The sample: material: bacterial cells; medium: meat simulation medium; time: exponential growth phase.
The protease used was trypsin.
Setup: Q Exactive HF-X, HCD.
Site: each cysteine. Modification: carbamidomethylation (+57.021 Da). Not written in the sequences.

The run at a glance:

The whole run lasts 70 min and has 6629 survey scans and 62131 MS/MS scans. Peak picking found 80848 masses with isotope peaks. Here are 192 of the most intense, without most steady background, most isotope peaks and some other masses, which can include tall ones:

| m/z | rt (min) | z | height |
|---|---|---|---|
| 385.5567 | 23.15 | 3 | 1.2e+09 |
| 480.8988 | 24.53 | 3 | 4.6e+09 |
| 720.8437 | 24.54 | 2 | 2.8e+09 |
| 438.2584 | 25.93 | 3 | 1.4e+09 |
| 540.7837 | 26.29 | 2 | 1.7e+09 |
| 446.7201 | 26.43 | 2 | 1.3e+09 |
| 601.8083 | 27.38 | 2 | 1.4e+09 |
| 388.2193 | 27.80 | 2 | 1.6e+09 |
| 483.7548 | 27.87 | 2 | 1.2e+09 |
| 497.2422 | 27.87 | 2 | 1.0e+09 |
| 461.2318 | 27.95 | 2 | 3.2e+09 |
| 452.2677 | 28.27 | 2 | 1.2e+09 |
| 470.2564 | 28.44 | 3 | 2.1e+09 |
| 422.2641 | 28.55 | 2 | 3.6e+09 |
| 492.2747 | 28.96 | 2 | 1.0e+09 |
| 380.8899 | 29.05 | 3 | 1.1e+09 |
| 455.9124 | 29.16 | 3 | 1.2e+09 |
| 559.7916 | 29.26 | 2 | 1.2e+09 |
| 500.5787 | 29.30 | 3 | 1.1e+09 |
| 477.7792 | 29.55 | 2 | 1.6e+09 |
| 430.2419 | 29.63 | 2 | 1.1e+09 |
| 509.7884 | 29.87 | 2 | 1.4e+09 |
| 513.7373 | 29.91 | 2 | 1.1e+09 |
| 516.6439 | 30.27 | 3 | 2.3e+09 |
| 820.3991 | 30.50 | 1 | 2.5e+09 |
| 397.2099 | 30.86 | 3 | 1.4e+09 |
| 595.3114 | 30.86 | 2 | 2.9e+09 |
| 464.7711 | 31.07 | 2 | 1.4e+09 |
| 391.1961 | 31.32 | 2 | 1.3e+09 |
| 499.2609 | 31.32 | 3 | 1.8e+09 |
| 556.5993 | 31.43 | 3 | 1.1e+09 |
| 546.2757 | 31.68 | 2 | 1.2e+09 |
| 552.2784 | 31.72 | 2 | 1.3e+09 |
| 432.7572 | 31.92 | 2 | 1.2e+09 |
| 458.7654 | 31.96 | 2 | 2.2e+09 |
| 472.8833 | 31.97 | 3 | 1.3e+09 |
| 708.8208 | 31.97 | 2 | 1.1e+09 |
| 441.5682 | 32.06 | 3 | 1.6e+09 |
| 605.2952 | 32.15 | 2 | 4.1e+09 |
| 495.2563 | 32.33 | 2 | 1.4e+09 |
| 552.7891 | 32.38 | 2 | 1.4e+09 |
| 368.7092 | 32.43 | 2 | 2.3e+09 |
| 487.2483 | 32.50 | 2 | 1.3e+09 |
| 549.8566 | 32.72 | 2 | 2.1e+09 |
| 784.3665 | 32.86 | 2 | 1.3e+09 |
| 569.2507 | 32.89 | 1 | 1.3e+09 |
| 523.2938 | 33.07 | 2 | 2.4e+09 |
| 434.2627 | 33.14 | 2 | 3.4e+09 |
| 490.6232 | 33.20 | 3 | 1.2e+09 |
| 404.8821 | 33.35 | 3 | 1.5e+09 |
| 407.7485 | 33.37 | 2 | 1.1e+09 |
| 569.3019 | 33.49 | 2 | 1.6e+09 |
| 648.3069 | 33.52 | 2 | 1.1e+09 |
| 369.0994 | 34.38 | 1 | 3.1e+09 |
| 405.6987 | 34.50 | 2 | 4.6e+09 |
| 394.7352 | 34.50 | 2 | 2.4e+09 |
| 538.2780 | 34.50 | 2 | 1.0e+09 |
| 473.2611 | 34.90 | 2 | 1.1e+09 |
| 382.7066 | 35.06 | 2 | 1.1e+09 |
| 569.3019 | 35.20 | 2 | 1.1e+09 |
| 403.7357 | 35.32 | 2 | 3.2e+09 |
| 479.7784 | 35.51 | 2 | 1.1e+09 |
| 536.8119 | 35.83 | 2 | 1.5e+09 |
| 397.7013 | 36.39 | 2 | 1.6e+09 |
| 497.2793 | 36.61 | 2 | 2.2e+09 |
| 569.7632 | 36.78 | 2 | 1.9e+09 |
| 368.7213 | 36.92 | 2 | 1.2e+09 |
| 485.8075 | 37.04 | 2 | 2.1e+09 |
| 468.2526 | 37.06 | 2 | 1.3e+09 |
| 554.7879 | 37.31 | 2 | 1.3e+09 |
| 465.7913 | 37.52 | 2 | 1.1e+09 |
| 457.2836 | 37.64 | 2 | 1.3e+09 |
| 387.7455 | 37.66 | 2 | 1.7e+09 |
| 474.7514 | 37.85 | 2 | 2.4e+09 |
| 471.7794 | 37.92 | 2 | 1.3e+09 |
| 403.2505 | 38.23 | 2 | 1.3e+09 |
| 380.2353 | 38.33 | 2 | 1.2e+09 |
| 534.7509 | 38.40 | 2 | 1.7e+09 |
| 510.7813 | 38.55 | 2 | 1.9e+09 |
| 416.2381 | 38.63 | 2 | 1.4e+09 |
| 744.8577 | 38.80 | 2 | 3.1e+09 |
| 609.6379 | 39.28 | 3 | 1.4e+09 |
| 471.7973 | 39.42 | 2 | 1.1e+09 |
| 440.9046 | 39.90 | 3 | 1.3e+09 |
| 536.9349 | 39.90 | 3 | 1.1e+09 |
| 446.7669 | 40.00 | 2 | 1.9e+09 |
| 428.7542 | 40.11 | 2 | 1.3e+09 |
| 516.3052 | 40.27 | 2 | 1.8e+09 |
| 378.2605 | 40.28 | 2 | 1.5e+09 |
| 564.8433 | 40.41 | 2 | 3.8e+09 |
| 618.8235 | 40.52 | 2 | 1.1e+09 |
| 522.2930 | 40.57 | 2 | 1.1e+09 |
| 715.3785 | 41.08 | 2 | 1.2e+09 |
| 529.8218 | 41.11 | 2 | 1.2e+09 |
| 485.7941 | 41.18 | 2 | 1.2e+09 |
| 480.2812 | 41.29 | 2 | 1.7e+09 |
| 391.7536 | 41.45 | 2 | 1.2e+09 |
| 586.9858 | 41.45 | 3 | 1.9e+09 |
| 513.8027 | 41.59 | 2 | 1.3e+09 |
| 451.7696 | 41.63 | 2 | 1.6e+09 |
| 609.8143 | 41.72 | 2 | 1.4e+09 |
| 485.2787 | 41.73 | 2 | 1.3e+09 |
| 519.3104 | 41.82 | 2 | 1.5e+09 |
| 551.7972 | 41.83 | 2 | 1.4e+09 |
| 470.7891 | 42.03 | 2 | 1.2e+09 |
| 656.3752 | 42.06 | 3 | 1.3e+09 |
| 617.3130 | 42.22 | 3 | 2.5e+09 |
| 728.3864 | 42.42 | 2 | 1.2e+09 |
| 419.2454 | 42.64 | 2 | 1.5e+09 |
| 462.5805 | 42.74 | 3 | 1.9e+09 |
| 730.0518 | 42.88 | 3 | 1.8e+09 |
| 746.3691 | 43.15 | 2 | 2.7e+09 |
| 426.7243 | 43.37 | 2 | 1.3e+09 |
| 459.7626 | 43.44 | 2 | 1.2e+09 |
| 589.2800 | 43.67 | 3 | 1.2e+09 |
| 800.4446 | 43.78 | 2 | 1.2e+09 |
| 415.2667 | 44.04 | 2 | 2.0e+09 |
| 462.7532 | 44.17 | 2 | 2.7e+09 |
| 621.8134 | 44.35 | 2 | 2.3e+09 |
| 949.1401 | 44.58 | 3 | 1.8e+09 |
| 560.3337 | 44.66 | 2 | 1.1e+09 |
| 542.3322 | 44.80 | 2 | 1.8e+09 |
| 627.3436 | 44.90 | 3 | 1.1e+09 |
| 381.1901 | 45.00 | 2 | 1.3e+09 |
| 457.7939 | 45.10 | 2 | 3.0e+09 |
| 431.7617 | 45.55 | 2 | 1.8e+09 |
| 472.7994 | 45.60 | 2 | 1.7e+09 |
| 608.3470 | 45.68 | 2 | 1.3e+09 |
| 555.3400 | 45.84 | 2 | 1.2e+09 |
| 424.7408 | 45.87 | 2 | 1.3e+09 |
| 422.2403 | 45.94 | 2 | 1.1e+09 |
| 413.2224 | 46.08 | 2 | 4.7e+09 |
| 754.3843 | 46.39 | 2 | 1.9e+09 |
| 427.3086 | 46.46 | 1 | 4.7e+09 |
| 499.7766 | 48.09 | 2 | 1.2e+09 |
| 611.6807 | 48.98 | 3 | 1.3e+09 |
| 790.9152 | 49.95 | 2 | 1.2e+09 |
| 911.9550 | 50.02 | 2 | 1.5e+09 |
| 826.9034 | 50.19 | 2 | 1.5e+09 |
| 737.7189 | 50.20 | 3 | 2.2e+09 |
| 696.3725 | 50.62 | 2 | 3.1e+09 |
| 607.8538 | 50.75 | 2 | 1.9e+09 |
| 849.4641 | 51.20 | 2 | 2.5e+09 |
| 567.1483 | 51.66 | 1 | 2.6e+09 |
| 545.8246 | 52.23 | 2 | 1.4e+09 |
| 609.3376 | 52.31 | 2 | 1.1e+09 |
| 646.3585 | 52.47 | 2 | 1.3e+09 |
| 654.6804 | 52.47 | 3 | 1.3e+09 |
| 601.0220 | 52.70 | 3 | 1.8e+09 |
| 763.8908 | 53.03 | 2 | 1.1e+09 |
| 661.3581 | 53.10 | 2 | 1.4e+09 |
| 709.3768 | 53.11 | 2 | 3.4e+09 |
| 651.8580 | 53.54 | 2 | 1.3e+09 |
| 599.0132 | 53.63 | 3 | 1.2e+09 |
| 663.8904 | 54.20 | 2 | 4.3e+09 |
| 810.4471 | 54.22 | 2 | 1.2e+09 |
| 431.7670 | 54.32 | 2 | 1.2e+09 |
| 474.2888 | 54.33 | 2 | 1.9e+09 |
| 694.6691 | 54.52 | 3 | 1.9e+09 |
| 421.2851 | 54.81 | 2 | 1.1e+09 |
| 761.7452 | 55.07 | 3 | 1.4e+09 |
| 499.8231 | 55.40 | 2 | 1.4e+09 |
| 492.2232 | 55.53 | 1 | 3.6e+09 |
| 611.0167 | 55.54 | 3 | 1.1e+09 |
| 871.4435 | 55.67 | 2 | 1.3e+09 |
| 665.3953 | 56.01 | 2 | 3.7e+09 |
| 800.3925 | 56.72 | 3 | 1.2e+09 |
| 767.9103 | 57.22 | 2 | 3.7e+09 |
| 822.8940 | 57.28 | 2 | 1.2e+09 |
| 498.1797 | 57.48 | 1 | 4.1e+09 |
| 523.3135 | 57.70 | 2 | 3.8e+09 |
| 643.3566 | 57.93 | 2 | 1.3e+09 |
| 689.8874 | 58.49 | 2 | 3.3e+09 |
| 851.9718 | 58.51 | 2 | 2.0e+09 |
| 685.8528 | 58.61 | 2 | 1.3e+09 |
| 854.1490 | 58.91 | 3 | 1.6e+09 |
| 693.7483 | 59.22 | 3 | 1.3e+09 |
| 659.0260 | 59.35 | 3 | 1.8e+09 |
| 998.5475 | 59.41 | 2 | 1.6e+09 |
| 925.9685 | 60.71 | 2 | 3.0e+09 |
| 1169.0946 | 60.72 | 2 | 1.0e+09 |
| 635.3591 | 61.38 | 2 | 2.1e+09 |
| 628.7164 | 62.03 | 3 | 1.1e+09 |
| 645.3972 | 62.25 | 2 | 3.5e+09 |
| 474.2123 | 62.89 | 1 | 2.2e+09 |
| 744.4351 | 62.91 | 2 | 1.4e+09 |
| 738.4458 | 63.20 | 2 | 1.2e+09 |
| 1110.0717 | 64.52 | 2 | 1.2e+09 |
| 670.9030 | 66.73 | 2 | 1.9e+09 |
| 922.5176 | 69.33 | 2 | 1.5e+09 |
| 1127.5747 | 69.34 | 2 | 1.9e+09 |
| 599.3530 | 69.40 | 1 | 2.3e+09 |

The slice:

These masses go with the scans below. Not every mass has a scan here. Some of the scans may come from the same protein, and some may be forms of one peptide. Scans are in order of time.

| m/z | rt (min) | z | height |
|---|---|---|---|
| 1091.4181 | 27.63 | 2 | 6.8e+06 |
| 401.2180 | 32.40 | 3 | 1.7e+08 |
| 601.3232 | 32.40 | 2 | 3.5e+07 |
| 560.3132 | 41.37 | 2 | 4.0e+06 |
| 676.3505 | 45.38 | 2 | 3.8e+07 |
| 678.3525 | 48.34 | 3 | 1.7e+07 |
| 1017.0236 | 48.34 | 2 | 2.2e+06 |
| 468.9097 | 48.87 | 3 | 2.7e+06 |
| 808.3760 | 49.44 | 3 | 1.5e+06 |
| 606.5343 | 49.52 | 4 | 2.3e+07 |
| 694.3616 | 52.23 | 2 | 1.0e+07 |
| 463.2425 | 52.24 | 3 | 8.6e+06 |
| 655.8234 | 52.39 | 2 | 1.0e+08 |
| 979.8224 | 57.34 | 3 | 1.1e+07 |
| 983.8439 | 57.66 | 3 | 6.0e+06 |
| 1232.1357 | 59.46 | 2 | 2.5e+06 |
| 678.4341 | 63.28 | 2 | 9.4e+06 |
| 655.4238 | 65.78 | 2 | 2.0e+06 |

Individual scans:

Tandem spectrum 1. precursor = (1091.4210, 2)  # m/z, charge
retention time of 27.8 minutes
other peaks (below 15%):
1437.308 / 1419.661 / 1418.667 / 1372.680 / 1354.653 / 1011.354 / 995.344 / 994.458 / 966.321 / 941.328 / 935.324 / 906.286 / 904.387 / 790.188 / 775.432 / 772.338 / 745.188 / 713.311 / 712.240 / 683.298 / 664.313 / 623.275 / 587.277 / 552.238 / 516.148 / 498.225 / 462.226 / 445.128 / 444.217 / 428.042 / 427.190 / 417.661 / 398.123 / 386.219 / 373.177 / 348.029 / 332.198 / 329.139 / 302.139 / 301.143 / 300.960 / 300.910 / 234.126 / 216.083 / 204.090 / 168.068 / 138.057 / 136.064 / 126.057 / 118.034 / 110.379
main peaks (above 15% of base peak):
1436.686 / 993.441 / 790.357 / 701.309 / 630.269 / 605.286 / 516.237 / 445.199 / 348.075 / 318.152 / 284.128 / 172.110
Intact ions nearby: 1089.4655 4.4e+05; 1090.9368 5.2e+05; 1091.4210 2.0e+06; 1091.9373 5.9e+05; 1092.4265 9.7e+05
Best candidate: unidentified

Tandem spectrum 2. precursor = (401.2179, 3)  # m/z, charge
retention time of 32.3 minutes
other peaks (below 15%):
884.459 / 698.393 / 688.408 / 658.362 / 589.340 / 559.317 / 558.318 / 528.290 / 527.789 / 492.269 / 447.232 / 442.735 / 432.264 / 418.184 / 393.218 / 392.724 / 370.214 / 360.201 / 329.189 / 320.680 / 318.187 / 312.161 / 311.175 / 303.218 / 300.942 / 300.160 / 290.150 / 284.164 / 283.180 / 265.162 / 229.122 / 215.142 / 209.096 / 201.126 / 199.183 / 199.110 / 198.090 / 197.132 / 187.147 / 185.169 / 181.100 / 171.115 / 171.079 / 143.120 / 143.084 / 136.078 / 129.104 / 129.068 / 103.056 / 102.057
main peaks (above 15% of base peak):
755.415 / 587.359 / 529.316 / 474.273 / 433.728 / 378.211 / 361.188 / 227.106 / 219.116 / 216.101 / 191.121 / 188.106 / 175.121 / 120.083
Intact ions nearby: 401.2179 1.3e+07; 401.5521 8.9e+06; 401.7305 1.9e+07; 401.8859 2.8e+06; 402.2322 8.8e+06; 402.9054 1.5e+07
Best candidate: FAVEPEPEKR
Estimated confidence: 0.99
From: SPJ_0845 family protein (RAK27_05985, A0AAW9JZY5)
Assigned peaks: 175.12 y1; 303.22 y2; 432.26 y3; 529.32 y4; 265.16 y4^2+; 658.36 y5; 755.42 y6; 378.21 y6^2+; 884.46 y7; 442.74 y7^2+; 492.27 y8^2+; 527.79 y9^2+; 219.12 b2; 318.19 b3; 447.23 b4; 320.68 y5-H2O^2+; 433.73 y7-H2O^2+; 191.12 a2; 143.12 int(AV-CO); 171.12 int(AV); 199.11 int(EP-CO); 201.13 int(VE-CO); 209.10 int(EP-H2O); 227.11 int(EP); 229.12 int(VE); 300.16 int(AVE); 102.06 imm E; 120.08 imm F; 528.29 y9^2+ isotope

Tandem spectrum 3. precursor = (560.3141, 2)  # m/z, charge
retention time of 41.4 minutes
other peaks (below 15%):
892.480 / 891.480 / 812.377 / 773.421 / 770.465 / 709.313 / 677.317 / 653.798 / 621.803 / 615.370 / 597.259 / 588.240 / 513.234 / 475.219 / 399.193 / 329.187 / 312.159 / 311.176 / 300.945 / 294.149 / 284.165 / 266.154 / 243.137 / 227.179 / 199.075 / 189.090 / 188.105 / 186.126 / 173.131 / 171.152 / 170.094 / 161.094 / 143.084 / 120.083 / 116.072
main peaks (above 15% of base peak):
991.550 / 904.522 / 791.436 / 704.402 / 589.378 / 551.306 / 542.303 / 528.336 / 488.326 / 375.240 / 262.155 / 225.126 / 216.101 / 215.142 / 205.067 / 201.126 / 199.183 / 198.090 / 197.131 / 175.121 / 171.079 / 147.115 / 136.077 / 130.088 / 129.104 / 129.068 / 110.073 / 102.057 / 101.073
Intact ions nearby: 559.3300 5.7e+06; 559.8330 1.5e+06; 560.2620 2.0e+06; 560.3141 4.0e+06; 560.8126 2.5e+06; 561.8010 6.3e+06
Best candidate: QSISDTIISR
Estimated confidence: 0.99
From: Nitroreductase family protein (RAK27_12900, A0AAW9K105)
Assigned peaks: 175.12 y1; 262.16 y2; 375.24 y3; 488.33 y4; 589.38 y5; 704.40 y6; 791.44 y7; 904.52 y8; 991.55 y9; 216.10 b2; 329.19 b3; 773.42 y7-H2O; 198.09 b2-H2O; 199.08 b2-NH3; 311.18 b3-H2O; 312.16 b3-NH3; 399.19 b4-NH3; 513.23 b5-H2O; 101.07 a1; 188.11 a2; 551.31 prec-H2O^2+; 173.13 int(SI-CO); 197.13 int(TI-H2O); 199.18 int(II-CO); 201.13 int(SI); 215.14 int(TI); 227.18 int(II)

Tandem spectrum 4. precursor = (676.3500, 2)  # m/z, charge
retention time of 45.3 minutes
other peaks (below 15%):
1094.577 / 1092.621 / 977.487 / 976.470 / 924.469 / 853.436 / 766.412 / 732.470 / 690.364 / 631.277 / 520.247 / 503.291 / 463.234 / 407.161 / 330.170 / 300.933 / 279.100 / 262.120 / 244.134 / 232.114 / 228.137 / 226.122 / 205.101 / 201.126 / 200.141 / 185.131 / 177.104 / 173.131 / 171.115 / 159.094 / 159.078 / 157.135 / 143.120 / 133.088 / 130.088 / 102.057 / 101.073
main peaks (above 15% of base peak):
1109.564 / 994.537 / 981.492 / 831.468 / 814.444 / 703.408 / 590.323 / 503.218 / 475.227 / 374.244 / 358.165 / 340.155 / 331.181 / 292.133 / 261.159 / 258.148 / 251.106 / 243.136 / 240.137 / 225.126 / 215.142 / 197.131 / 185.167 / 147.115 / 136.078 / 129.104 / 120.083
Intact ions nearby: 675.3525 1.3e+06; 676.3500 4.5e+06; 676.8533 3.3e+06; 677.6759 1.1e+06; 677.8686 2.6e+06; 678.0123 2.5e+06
Best candidate: ELDYQISELNK
Estimated confidence: 0.99
From: DUF664 domain-containing protein (RAK27_10970, A0AAW9K374)
Assigned peaks: 147.12 y1; 261.16 y2; 374.24 y3; 503.29 y4; 590.32 y5; 703.41 y6; 831.47 y7; 994.54 y8; 1109.56 y9; 243.14 b2; 358.17 b3; 129.10 y1-H2O; 130.09 y1-NH3; 244.13 y2-NH3; 814.44 y7-NH3; 225.13 b2-H2O; 340.16 b3-H2O; 503.22 b4-H2O; 631.28 b5-H2O; 102.06 a1; 215.14 a2; 330.17 a3; 173.13 int(IS-CO); 200.14 int(LN-CO); 201.13 int(IS); 228.14 int(LN); 251.11 int(DY-CO); 279.10 int(DY); 292.13 int(YQ); 407.16 int(DYQ); 520.25 int(LDYQ); 101.07 imm Q; 136.08 imm Y

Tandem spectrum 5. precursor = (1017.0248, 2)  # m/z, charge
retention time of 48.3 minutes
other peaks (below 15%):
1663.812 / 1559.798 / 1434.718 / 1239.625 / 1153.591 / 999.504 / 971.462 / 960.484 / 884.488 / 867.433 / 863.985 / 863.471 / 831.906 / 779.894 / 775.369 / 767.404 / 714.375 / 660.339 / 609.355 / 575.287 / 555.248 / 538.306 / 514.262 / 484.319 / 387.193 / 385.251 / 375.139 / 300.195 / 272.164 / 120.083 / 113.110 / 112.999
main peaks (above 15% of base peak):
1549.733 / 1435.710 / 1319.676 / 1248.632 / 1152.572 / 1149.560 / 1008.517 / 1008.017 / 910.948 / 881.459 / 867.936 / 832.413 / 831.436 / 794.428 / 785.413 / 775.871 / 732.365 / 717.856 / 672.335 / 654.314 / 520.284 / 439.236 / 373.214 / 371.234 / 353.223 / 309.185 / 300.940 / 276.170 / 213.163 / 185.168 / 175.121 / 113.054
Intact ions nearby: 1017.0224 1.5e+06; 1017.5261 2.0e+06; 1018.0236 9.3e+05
Best candidate: LVSAIDDAVMHSGQAVYTR
Estimated confidence: 0.99
From: DUF664 domain-containing protein (RAK27_10970, A0AAW9K374)
Assigned peaks: 175.12 y1; 276.17 y2; 439.24 y3; 538.31 y4; 609.36 y5; 794.43 y7; 881.46 y8; 1149.56 y10; 575.29 y10^2+; 1248.63 y11; 1319.68 y12; 660.34 y12^2+; 1434.72 y13; 717.86 y13^2+; 1549.73 y14; 775.37 y14^2+; 831.91 y15^2+; 867.43 y16^2+; 910.95 y17^2+; 960.48 y18^2+; 213.16 b2; 300.20 b3; 371.23 b4; 484.32 b5; 714.38 b7; 785.41 b8; 884.49 b9; 1152.57 b11; 1239.63 b12; 353.22 b4-H2O; 767.40 b8-H2O; 185.17 a2; 1008.02 prec-H2O^2+; 1008.52 prec-NH3^2+; 272.16 int(SAI); 387.19 int(SAID); 775.87 y14^2+ isotope; 832.41 y15^2+ isotope; 867.94 y16^2+ isotope; 1435.71 y13 isotope

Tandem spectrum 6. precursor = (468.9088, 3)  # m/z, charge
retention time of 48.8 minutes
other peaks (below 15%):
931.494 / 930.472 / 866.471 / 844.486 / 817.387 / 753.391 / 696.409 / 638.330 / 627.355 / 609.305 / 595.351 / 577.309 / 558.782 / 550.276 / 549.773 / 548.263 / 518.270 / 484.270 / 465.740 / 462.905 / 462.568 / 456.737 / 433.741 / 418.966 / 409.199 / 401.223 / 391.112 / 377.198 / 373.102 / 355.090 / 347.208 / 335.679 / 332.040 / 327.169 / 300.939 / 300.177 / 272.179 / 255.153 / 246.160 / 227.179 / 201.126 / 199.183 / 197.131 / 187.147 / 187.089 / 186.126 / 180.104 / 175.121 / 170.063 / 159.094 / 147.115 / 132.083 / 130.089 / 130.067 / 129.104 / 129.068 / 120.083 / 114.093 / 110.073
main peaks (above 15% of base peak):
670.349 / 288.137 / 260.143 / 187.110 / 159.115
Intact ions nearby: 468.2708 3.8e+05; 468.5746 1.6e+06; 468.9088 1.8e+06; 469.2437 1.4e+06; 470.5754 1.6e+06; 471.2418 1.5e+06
Best candidate: SVTWLM(+15.99)WHTAR with an M+1 precursor
Estimated confidence: 0.99
From: DUF664 domain-containing protein (RAK27_10970, A0AAW9K374)
Assigned peaks: 175.12 y1; 246.16 y2; 347.21 y3; 484.27 y4; 670.35 y5; 335.68 y5^2+; 817.39 y6; 409.20 y6^2+; 930.47 y7; 465.74 y7^2+; 558.78 y8^2+; 609.31 y9^2+; 187.11 b2; 327.17 y5-NH3^2+; 753.39 y6-CH4SO; 377.20 y6-CH4SO^2+; 866.47 y7-CH4SO; 433.74 y7-CH4SO^2+; 456.74 y7-H2O^2+; 549.77 y8-H2O^2+; 577.31 y9-CH4SO^2+; 159.12 a2; 462.57 prec-H2O^3+; 201.13 int(VT); 260.14 int(TW-CO); 288.14 int(TW); 401.22 int(TWL); 548.26 int(TWLM(+15.99)); 110.07 imm H; 159.09 imm W; 462.91 prec-H2O^3+ isotope; 550.28 y8-H2O^2+ isotope

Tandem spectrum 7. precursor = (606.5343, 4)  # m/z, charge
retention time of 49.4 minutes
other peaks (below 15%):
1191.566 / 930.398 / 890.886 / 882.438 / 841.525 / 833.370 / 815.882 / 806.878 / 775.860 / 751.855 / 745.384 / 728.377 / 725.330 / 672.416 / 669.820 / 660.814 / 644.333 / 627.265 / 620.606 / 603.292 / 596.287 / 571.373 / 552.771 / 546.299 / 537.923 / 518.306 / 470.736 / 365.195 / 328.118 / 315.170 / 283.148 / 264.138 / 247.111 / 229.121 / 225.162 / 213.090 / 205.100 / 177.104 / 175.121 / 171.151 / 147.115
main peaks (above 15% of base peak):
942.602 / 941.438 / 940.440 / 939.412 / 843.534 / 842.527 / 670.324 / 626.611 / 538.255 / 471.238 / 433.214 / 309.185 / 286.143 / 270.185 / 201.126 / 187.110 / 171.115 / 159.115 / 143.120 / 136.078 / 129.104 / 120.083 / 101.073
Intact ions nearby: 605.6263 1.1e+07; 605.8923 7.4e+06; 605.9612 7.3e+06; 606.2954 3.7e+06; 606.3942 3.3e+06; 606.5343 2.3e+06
Best candidate: FGLDLPN(+0.98)DTEDWHHTPEEAAK
Estimated confidence: 0.90
From: DUF664 domain-containing protein (RAK27_10970, A0AAW9K374)
Assigned peaks: 147.12 y1; 644.33 y6; 745.38 y7; 882.44 y8; 603.29 y10^2+; 660.81 y11^2+; 725.33 y12^2+; 775.86 y13^2+; 833.37 y14^2+; 890.89 y15^2+; 939.41 y16^2+; 626.61 y16^3+; 205.10 b2; 433.21 b4; 546.30 b5; 129.10 y1-H2O; 201.13 y2-NH3; 177.10 a2; 518.31 a5; 286.14 int(GLD); 328.12 int(PN(+0.98)D); 120.08 imm F

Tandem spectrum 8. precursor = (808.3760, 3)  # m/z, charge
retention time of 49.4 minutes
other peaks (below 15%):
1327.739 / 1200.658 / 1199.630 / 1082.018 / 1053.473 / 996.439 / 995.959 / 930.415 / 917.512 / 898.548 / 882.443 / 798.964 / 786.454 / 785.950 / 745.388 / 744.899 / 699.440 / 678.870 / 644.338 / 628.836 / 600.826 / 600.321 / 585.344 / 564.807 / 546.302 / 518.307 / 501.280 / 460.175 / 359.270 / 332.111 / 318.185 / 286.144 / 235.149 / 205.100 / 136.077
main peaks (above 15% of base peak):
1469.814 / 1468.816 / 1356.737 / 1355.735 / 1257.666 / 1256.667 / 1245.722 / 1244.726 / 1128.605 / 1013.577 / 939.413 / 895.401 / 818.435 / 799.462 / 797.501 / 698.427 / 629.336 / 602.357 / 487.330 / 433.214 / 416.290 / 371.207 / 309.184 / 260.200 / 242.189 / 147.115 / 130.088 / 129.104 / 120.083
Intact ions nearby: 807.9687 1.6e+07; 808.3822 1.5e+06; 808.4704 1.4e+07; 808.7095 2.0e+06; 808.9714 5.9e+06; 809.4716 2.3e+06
The same neutral mass as scan 7, in a different charge state and at about the same time. Recurring here: that scan's b2, b4, b5, y1, y6, y7, y8 and y16^2+.
Best candidate: FGLDLPN(+0.98)DTEDWHHTPEEAAK
Estimated confidence: 0.80
From: DUF664 domain-containing protein (RAK27_10970, A0AAW9K374), if the peptide is right
Assigned peaks: 147.12 y1; 644.34 y6; 745.39 y7; 882.44 y8; 939.41 y16^2+; 995.96 y17^2+; 1053.47 y18^2+; 205.10 b2; 318.19 b3; 433.21 b4; 546.30 b5; 129.10 y1-H2O; 130.09 y1-NH3; 930.42 b16-NH3^2+; 518.31 a5; 286.14 int(GLD); 332.11 int(N(+0.98)DT); 120.08 imm F

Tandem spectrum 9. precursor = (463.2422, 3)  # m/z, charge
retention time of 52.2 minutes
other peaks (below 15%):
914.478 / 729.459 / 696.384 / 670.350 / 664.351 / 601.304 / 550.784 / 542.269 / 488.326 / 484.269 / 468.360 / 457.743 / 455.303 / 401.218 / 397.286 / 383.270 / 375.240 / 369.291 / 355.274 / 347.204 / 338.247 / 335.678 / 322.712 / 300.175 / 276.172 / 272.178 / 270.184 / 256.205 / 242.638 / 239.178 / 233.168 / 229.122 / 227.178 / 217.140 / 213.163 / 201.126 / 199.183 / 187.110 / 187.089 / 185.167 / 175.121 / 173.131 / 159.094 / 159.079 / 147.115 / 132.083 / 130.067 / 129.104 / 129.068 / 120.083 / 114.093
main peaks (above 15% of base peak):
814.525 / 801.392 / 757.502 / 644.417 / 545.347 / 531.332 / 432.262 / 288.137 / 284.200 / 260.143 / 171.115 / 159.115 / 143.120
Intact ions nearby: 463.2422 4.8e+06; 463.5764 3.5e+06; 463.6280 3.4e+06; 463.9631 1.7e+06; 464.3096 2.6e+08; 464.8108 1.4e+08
Best candidate: SVTWLMWHTAR
Estimated confidence: 0.99
From: DUF664 domain-containing protein (RAK27_10970, A0AAW9K374)
Assigned peaks: 175.12 y1; 347.20 y3; 484.27 y4; 242.64 y4^2+; 670.35 y5; 335.68 y5^2+; 801.39 y6; 914.48 y7; 457.74 y7^2+; 550.78 y8^2+; 601.30 y9^2+; 187.11 b2; 542.27 y8-NH3^2+; 159.12 a2; 159.09 imm W

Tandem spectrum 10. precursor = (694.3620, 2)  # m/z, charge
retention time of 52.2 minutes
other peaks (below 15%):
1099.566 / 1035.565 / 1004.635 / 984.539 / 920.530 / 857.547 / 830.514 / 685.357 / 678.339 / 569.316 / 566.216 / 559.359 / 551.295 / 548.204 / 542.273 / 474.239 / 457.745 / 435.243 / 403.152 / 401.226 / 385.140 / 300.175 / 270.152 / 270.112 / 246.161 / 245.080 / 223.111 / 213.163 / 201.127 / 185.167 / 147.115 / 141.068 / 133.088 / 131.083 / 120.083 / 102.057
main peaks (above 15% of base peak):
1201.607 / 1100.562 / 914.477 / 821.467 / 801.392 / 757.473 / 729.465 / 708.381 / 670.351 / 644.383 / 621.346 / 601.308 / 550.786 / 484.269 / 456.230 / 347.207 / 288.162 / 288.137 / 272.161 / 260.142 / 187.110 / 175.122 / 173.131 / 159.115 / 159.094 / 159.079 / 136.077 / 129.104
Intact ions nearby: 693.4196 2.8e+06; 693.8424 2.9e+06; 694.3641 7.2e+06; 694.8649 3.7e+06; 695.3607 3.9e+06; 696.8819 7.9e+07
The same neutral mass as scan 9, at another charge and at about the same time. The peaks in common include scan 9's y3, y4, y5, y6, y7, y7^2+, y8^2+ and y9^2+.
Best candidate: SVTWLMWHTAR
Estimated confidence: 0.99
From: DUF664 domain-containing protein (RAK27_10970, A0AAW9K374)
Assigned peaks: 175.12 y1; 246.16 y2; 347.21 y3; 484.27 y4; 670.35 y5; 801.39 y6; 914.48 y7; 457.75 y7^2+; 1100.56 y8; 550.79 y8^2+; 1201.61 y9; 601.31 y9^2+; 187.11 b2; 288.16 b3; 474.24 b4; 542.27 y8-NH3^2+; 270.15 b3-H2O; 456.23 b4-H2O; 569.32 b5-H2O; 159.12 a2; 685.36 prec-H2O^2+; 173.13 int(VT-CO); 201.13 int(VT); 260.14 int(TW-CO); 288.14 int(TW); 300.18 int(WL); 401.23 int(TWL); 159.09 imm W
Probable second peptide in the scan: GTEDYISSVLM(+15.99)R [z=2] - 159.08 b2; 403.15 b4; 435.24 y3; 566.22 b5; 621.35 y5; 708.38 y6; 821.47 y7; 1099.57 y9

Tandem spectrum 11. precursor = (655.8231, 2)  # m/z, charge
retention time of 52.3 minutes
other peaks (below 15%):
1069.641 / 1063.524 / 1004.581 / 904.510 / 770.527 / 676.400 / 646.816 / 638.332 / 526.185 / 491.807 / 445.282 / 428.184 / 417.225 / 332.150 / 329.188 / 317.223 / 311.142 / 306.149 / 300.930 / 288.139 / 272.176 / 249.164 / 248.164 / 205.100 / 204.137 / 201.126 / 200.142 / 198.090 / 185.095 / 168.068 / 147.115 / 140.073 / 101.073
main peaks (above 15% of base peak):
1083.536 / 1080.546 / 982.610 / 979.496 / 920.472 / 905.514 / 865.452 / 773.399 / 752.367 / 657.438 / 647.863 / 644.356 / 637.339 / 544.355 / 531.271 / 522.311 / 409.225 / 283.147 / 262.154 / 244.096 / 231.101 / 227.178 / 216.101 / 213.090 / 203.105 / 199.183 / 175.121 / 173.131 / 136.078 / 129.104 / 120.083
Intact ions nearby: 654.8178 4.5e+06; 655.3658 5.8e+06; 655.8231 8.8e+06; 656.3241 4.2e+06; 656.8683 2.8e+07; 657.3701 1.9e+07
Best candidate: TETNLDDLFSR
Estimated confidence: 0.99
From: SPJ_0845 family protein (RAK27_05985, A0AAW9JZY5)
Assigned peaks: 175.12 y1; 262.15 y2; 409.23 y3; 522.31 y4; 637.34 y5; 752.37 y6; 865.45 y7; 979.50 y8; 1080.55 y9; 231.10 b2; 332.15 b3; 1063.52 y9-NH3; 213.09 b2-H2O; 428.18 b4-H2O; 203.11 a2; 646.82 prec-H2O^2+; 198.09 int(TN-H2O); 216.10 int(TN); 329.19 int(TNL); 120.08 imm F

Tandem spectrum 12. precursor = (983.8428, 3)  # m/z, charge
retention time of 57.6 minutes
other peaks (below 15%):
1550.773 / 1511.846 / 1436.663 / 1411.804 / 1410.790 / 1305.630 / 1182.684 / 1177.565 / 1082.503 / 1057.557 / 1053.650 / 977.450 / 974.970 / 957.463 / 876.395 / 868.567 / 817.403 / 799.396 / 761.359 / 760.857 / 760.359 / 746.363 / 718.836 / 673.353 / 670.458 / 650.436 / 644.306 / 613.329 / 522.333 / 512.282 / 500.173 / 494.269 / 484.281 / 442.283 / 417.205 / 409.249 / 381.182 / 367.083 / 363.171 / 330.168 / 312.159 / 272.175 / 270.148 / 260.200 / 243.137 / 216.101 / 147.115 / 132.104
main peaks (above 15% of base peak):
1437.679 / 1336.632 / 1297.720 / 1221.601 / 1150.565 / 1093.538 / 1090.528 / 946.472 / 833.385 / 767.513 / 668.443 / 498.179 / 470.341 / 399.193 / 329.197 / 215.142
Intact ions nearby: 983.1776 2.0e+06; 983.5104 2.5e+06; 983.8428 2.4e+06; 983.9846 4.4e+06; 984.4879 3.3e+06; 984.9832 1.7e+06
Best candidate: AQERFEDTLSQMTLDEANTVPTPLIK with an M+2 precursor
Estimated confidence: 0.99
From: DUF664 domain-containing protein (RAK27_10970, A0AAW9K374)
Assigned peaks: 147.12 y1; 260.20 y2; 470.34 y4; 668.44 y6; 767.51 y7; 868.57 y8; 1053.65 y10; 1182.68 y11; 1297.72 y12; 1410.79 y13; 1511.85 y14; 761.36 b6; 381.18 b6^2+; 876.40 b7; 977.45 b8; 1090.53 b9; 1177.57 b10; 1305.63 b11; 1436.66 b12; 718.84 b12^2+; 650.44 y6-H2O; 644.31 b11-H2O^2+; 760.36 b13-H2O^2+; 760.86 b13-NH3^2+; 817.40 b14-NH3^2+; 1082.50 b19-NH3^2+; 312.16 int(DTL-H2O); 330.17 int(DTL); 409.25 int(PTPL); 417.21 int(DTLS); 522.33 int(PTPLI); 1411.80 y13 isotope

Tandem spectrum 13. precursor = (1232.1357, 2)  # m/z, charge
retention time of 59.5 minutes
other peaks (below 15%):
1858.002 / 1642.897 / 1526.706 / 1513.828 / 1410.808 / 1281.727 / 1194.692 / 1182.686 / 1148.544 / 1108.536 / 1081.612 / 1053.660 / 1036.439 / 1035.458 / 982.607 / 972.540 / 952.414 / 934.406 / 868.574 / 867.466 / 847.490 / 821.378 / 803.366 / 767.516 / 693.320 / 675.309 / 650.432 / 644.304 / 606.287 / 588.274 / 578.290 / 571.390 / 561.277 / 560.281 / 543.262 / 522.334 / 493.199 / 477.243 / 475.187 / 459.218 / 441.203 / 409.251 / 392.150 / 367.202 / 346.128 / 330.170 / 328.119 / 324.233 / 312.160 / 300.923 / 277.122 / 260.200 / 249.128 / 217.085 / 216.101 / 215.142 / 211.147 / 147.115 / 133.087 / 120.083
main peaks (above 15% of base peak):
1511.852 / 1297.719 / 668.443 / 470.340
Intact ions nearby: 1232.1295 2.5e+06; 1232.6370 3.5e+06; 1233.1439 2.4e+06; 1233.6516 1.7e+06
Best candidate: FEDTLSQMTLDEANTVPTPLIK
Estimated confidence: 0.99
From: DUF664 domain-containing protein (RAK27_10970, A0AAW9K374)
Assigned peaks: 147.12 y1; 260.20 y2; 470.34 y4; 571.39 y5; 668.44 y6; 767.52 y7; 982.61 y9; 1182.69 y11; 1297.72 y12; 1410.81 y13; 1511.85 y14; 1642.90 y15; 1858.00 y17; 277.12 b2; 392.15 b3; 493.20 b4; 606.29 b5; 693.32 b6; 821.38 b7; 952.41 b8; 650.43 y6-H2O; 475.19 b4-H2O; 588.27 b5-H2O; 675.31 b6-H2O; 803.37 b7-H2O; 934.41 b8-H2O; 1035.46 b9-H2O; 1036.44 b9-NH3; 1148.54 b10-H2O; 249.13 a2; 578.29 a5; 211.15 int(PL); 215.14 int(TL); 216.10 int(SQ); 217.09 int(DT); 312.16 int(DTL-H2O); 324.23 int(PLI); 328.12 int(EDT-H2O); 330.17 int(DTL); 346.13 int(EDT); 409.25 int(PTPL); 459.22 int(EDTL); 522.33 int(PTPLI); 120.08 imm F

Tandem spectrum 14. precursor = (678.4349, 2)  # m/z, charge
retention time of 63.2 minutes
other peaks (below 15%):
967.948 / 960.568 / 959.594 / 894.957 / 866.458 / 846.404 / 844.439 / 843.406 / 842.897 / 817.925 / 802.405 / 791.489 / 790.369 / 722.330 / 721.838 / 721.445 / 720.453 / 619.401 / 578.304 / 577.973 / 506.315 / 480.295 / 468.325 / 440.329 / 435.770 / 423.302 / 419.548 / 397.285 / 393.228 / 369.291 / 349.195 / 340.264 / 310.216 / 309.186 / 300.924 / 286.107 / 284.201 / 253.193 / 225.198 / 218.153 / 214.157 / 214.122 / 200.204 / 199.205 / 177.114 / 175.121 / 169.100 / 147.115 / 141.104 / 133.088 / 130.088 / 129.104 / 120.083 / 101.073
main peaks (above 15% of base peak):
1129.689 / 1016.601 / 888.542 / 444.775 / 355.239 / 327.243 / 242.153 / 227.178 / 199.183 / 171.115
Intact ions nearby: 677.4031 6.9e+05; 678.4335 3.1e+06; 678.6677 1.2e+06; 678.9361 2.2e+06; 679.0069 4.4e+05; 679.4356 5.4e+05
Best candidate: LILGAPATILFAR
Estimated confidence: 0.99
From: Nitroreductase family protein (RAK27_12900, A0AAW9K105)
Assigned peaks: 175.12 y1; 393.23 y3; 506.32 y4; 619.40 y5; 720.45 y6; 791.49 y7; 888.54 y8; 444.78 y8^2+; 480.30 y9^2+; 1016.60 y10; 1129.69 y11; 227.18 b2; 340.26 b3; 397.29 b4; 468.33 b5; 435.77 y8-H2O^2+; 199.18 a2; 369.29 a4; 440.33 a5; 141.10 int(AP-CO); 169.10 int(AP); 171.12 int(LG); 242.15 int(LGA); 284.20 int(ILG); 355.24 int(ILGA); 120.08 imm F

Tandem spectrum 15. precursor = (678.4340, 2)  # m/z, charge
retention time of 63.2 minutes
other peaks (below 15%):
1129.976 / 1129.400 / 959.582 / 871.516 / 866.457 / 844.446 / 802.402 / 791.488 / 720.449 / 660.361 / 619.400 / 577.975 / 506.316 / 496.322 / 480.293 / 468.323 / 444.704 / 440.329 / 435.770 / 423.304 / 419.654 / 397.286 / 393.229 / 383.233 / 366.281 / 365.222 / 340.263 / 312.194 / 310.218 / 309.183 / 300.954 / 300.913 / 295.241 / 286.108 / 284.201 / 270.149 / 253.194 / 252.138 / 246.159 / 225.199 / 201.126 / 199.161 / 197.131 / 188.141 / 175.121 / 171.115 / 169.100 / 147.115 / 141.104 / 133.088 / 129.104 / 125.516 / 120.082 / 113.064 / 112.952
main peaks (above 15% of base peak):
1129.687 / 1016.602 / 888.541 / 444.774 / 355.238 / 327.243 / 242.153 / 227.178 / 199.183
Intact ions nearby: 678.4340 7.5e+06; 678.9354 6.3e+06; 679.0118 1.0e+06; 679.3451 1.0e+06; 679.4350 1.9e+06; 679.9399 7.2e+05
The same precursor as scan 14 and at about the same time. Recurring here: scan 14's y5, y6, y7, y8, y8^2+, y9^2+, y10 and y11.
Best candidate: LILGAPATILFAR
Estimated confidence: 0.99
From: Nitroreductase family protein (RAK27_12900, A0AAW9K105)
Assigned peaks: 175.12 y1; 246.16 y2; 393.23 y3; 506.32 y4; 619.40 y5; 720.45 y6; 791.49 y7; 888.54 y8; 444.77 y8^2+; 959.58 y9; 480.29 y9^2+; 1016.60 y10; 1129.69 y11; 227.18 b2; 340.26 b3; 397.29 b4; 468.32 b5; 871.52 y8-NH3; 435.77 y8-H2O^2+; 199.18 a2; 440.33 a5; 141.10 int(AP-CO); 169.10 int(AP); 171.12 int(LG); 242.15 int(LGA); 252.14 int(PAT-H2O); 270.15 int(PAT); 284.20 int(ILG); 355.24 int(ILGA); 383.23 int(PATI); 496.32 int(PATIL); 120.08 imm F

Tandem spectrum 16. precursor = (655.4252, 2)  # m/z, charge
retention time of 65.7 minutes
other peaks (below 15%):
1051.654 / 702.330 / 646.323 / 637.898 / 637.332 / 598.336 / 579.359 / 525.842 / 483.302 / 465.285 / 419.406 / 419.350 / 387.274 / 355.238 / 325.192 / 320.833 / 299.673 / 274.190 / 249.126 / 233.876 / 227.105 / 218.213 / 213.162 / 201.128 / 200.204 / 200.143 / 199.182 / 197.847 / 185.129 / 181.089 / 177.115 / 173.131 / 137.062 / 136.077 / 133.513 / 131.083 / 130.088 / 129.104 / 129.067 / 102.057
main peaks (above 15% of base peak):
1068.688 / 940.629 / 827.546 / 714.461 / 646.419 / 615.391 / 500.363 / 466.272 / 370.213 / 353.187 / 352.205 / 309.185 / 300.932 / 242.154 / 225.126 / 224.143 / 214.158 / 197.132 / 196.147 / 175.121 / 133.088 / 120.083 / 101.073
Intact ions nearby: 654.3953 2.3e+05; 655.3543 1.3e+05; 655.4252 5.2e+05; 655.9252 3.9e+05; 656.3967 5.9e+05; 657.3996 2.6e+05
Best candidate: QIQLLVDILVR
Estimated confidence: 0.99
From: DUF664 domain-containing protein (RAK27_10970, A0AAW9K374)
Assigned peaks: 175.12 y1; 274.19 y2; 387.27 y3; 500.36 y4; 615.39 y5; 714.46 y6; 827.55 y7; 940.63 y8; 1068.69 y9; 242.15 b2; 370.21 b3; 483.30 b4; 1051.65 y9-NH3; 525.84 y9-H2O^2+; 224.14 b2-H2O; 225.13 b2-NH3; 352.21 b3-H2O; 353.19 b3-NH3; 465.29 b4-H2O; 466.27 b4-NH3; 579.36 b5-NH3; 101.07 a1; 214.16 a2; 646.42 prec-H2O^2+; 213.16 int(LV); 355.24 int(IQL)

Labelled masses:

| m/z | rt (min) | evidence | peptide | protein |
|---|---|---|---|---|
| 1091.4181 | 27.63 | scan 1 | no label | - |
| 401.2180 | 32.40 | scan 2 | FAVEPEPEKR | SPJ_0845 family protein (A0AAW9JZY5) |
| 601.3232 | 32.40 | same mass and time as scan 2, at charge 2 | FAVEPEPEKR | SPJ_0845 family protein (A0AAW9JZY5) |
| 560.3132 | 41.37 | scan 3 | QSISDTIISR | Nitroreductase family protein (A0AAW9K105) |
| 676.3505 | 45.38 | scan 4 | ELDYQISELNK | DUF664 domain-containing protein (A0AAW9K374) |
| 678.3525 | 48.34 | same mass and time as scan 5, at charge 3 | LVSAIDDAVMHSGQAVYTR | DUF664 domain-containing protein (A0AAW9K374) |
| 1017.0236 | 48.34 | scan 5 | LVSAIDDAVMHSGQAVYTR | DUF664 domain-containing protein (A0AAW9K374) |
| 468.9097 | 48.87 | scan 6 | SVTWLM(+15.99)WHTAR with an M+1 precursor | DUF664 domain-containing protein (A0AAW9K374) |
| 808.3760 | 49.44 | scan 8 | FGLDLPN(+0.98)DTEDWHHTPEEAAK (uncertain) | DUF664 domain-containing protein (A0AAW9K374), if the peptide is right |
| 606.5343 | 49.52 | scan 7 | FGLDLPN(+0.98)DTEDWHHTPEEAAK | DUF664 domain-containing protein (A0AAW9K374) |
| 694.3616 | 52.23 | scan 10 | SVTWLMWHTAR | DUF664 domain-containing protein (A0AAW9K374) |
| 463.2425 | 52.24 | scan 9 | SVTWLMWHTAR | DUF664 domain-containing protein (A0AAW9K374) |
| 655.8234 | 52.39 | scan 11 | TETNLDDLFSR | SPJ_0845 family protein (A0AAW9JZY5) |
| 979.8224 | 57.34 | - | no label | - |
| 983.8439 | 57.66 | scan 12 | AQERFEDTLSQMTLDEANTVPTPLIK with an M+2 precursor | DUF664 domain-containing protein (A0AAW9K374) |
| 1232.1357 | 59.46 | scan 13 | FEDTLSQMTLDEANTVPTPLIK | DUF664 domain-containing protein (A0AAW9K374) |
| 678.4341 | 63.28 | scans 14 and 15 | LILGAPATILFAR | Nitroreductase family protein (A0AAW9K105) |
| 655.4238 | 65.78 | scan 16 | QIQLLVDILVR | DUF664 domain-containing protein (A0AAW9K374) |

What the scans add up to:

- Scans 2 and 11: 2 peptides of SPJ_0845 family protein (RAK27_05985, A0AAW9JZY5). These scans cover residues 13-33 of its 57 residues.
- Scans 3, 14 and 15: 2 peptides of Nitroreductase family protein (RAK27_12900, A0AAW9K105). These scans cover residues 3-12 and 91-103 of its 194 residues.
- Scans 4, 5, 6, 7, 9, 10, 12, 13 and 16: 7 peptides of DUF664 domain-containing protein (RAK27_10970, A0AAW9K374). These scans cover residues 3-61, 75-95 and 145-163 of its 169 residues. Scan 8 may belong here too.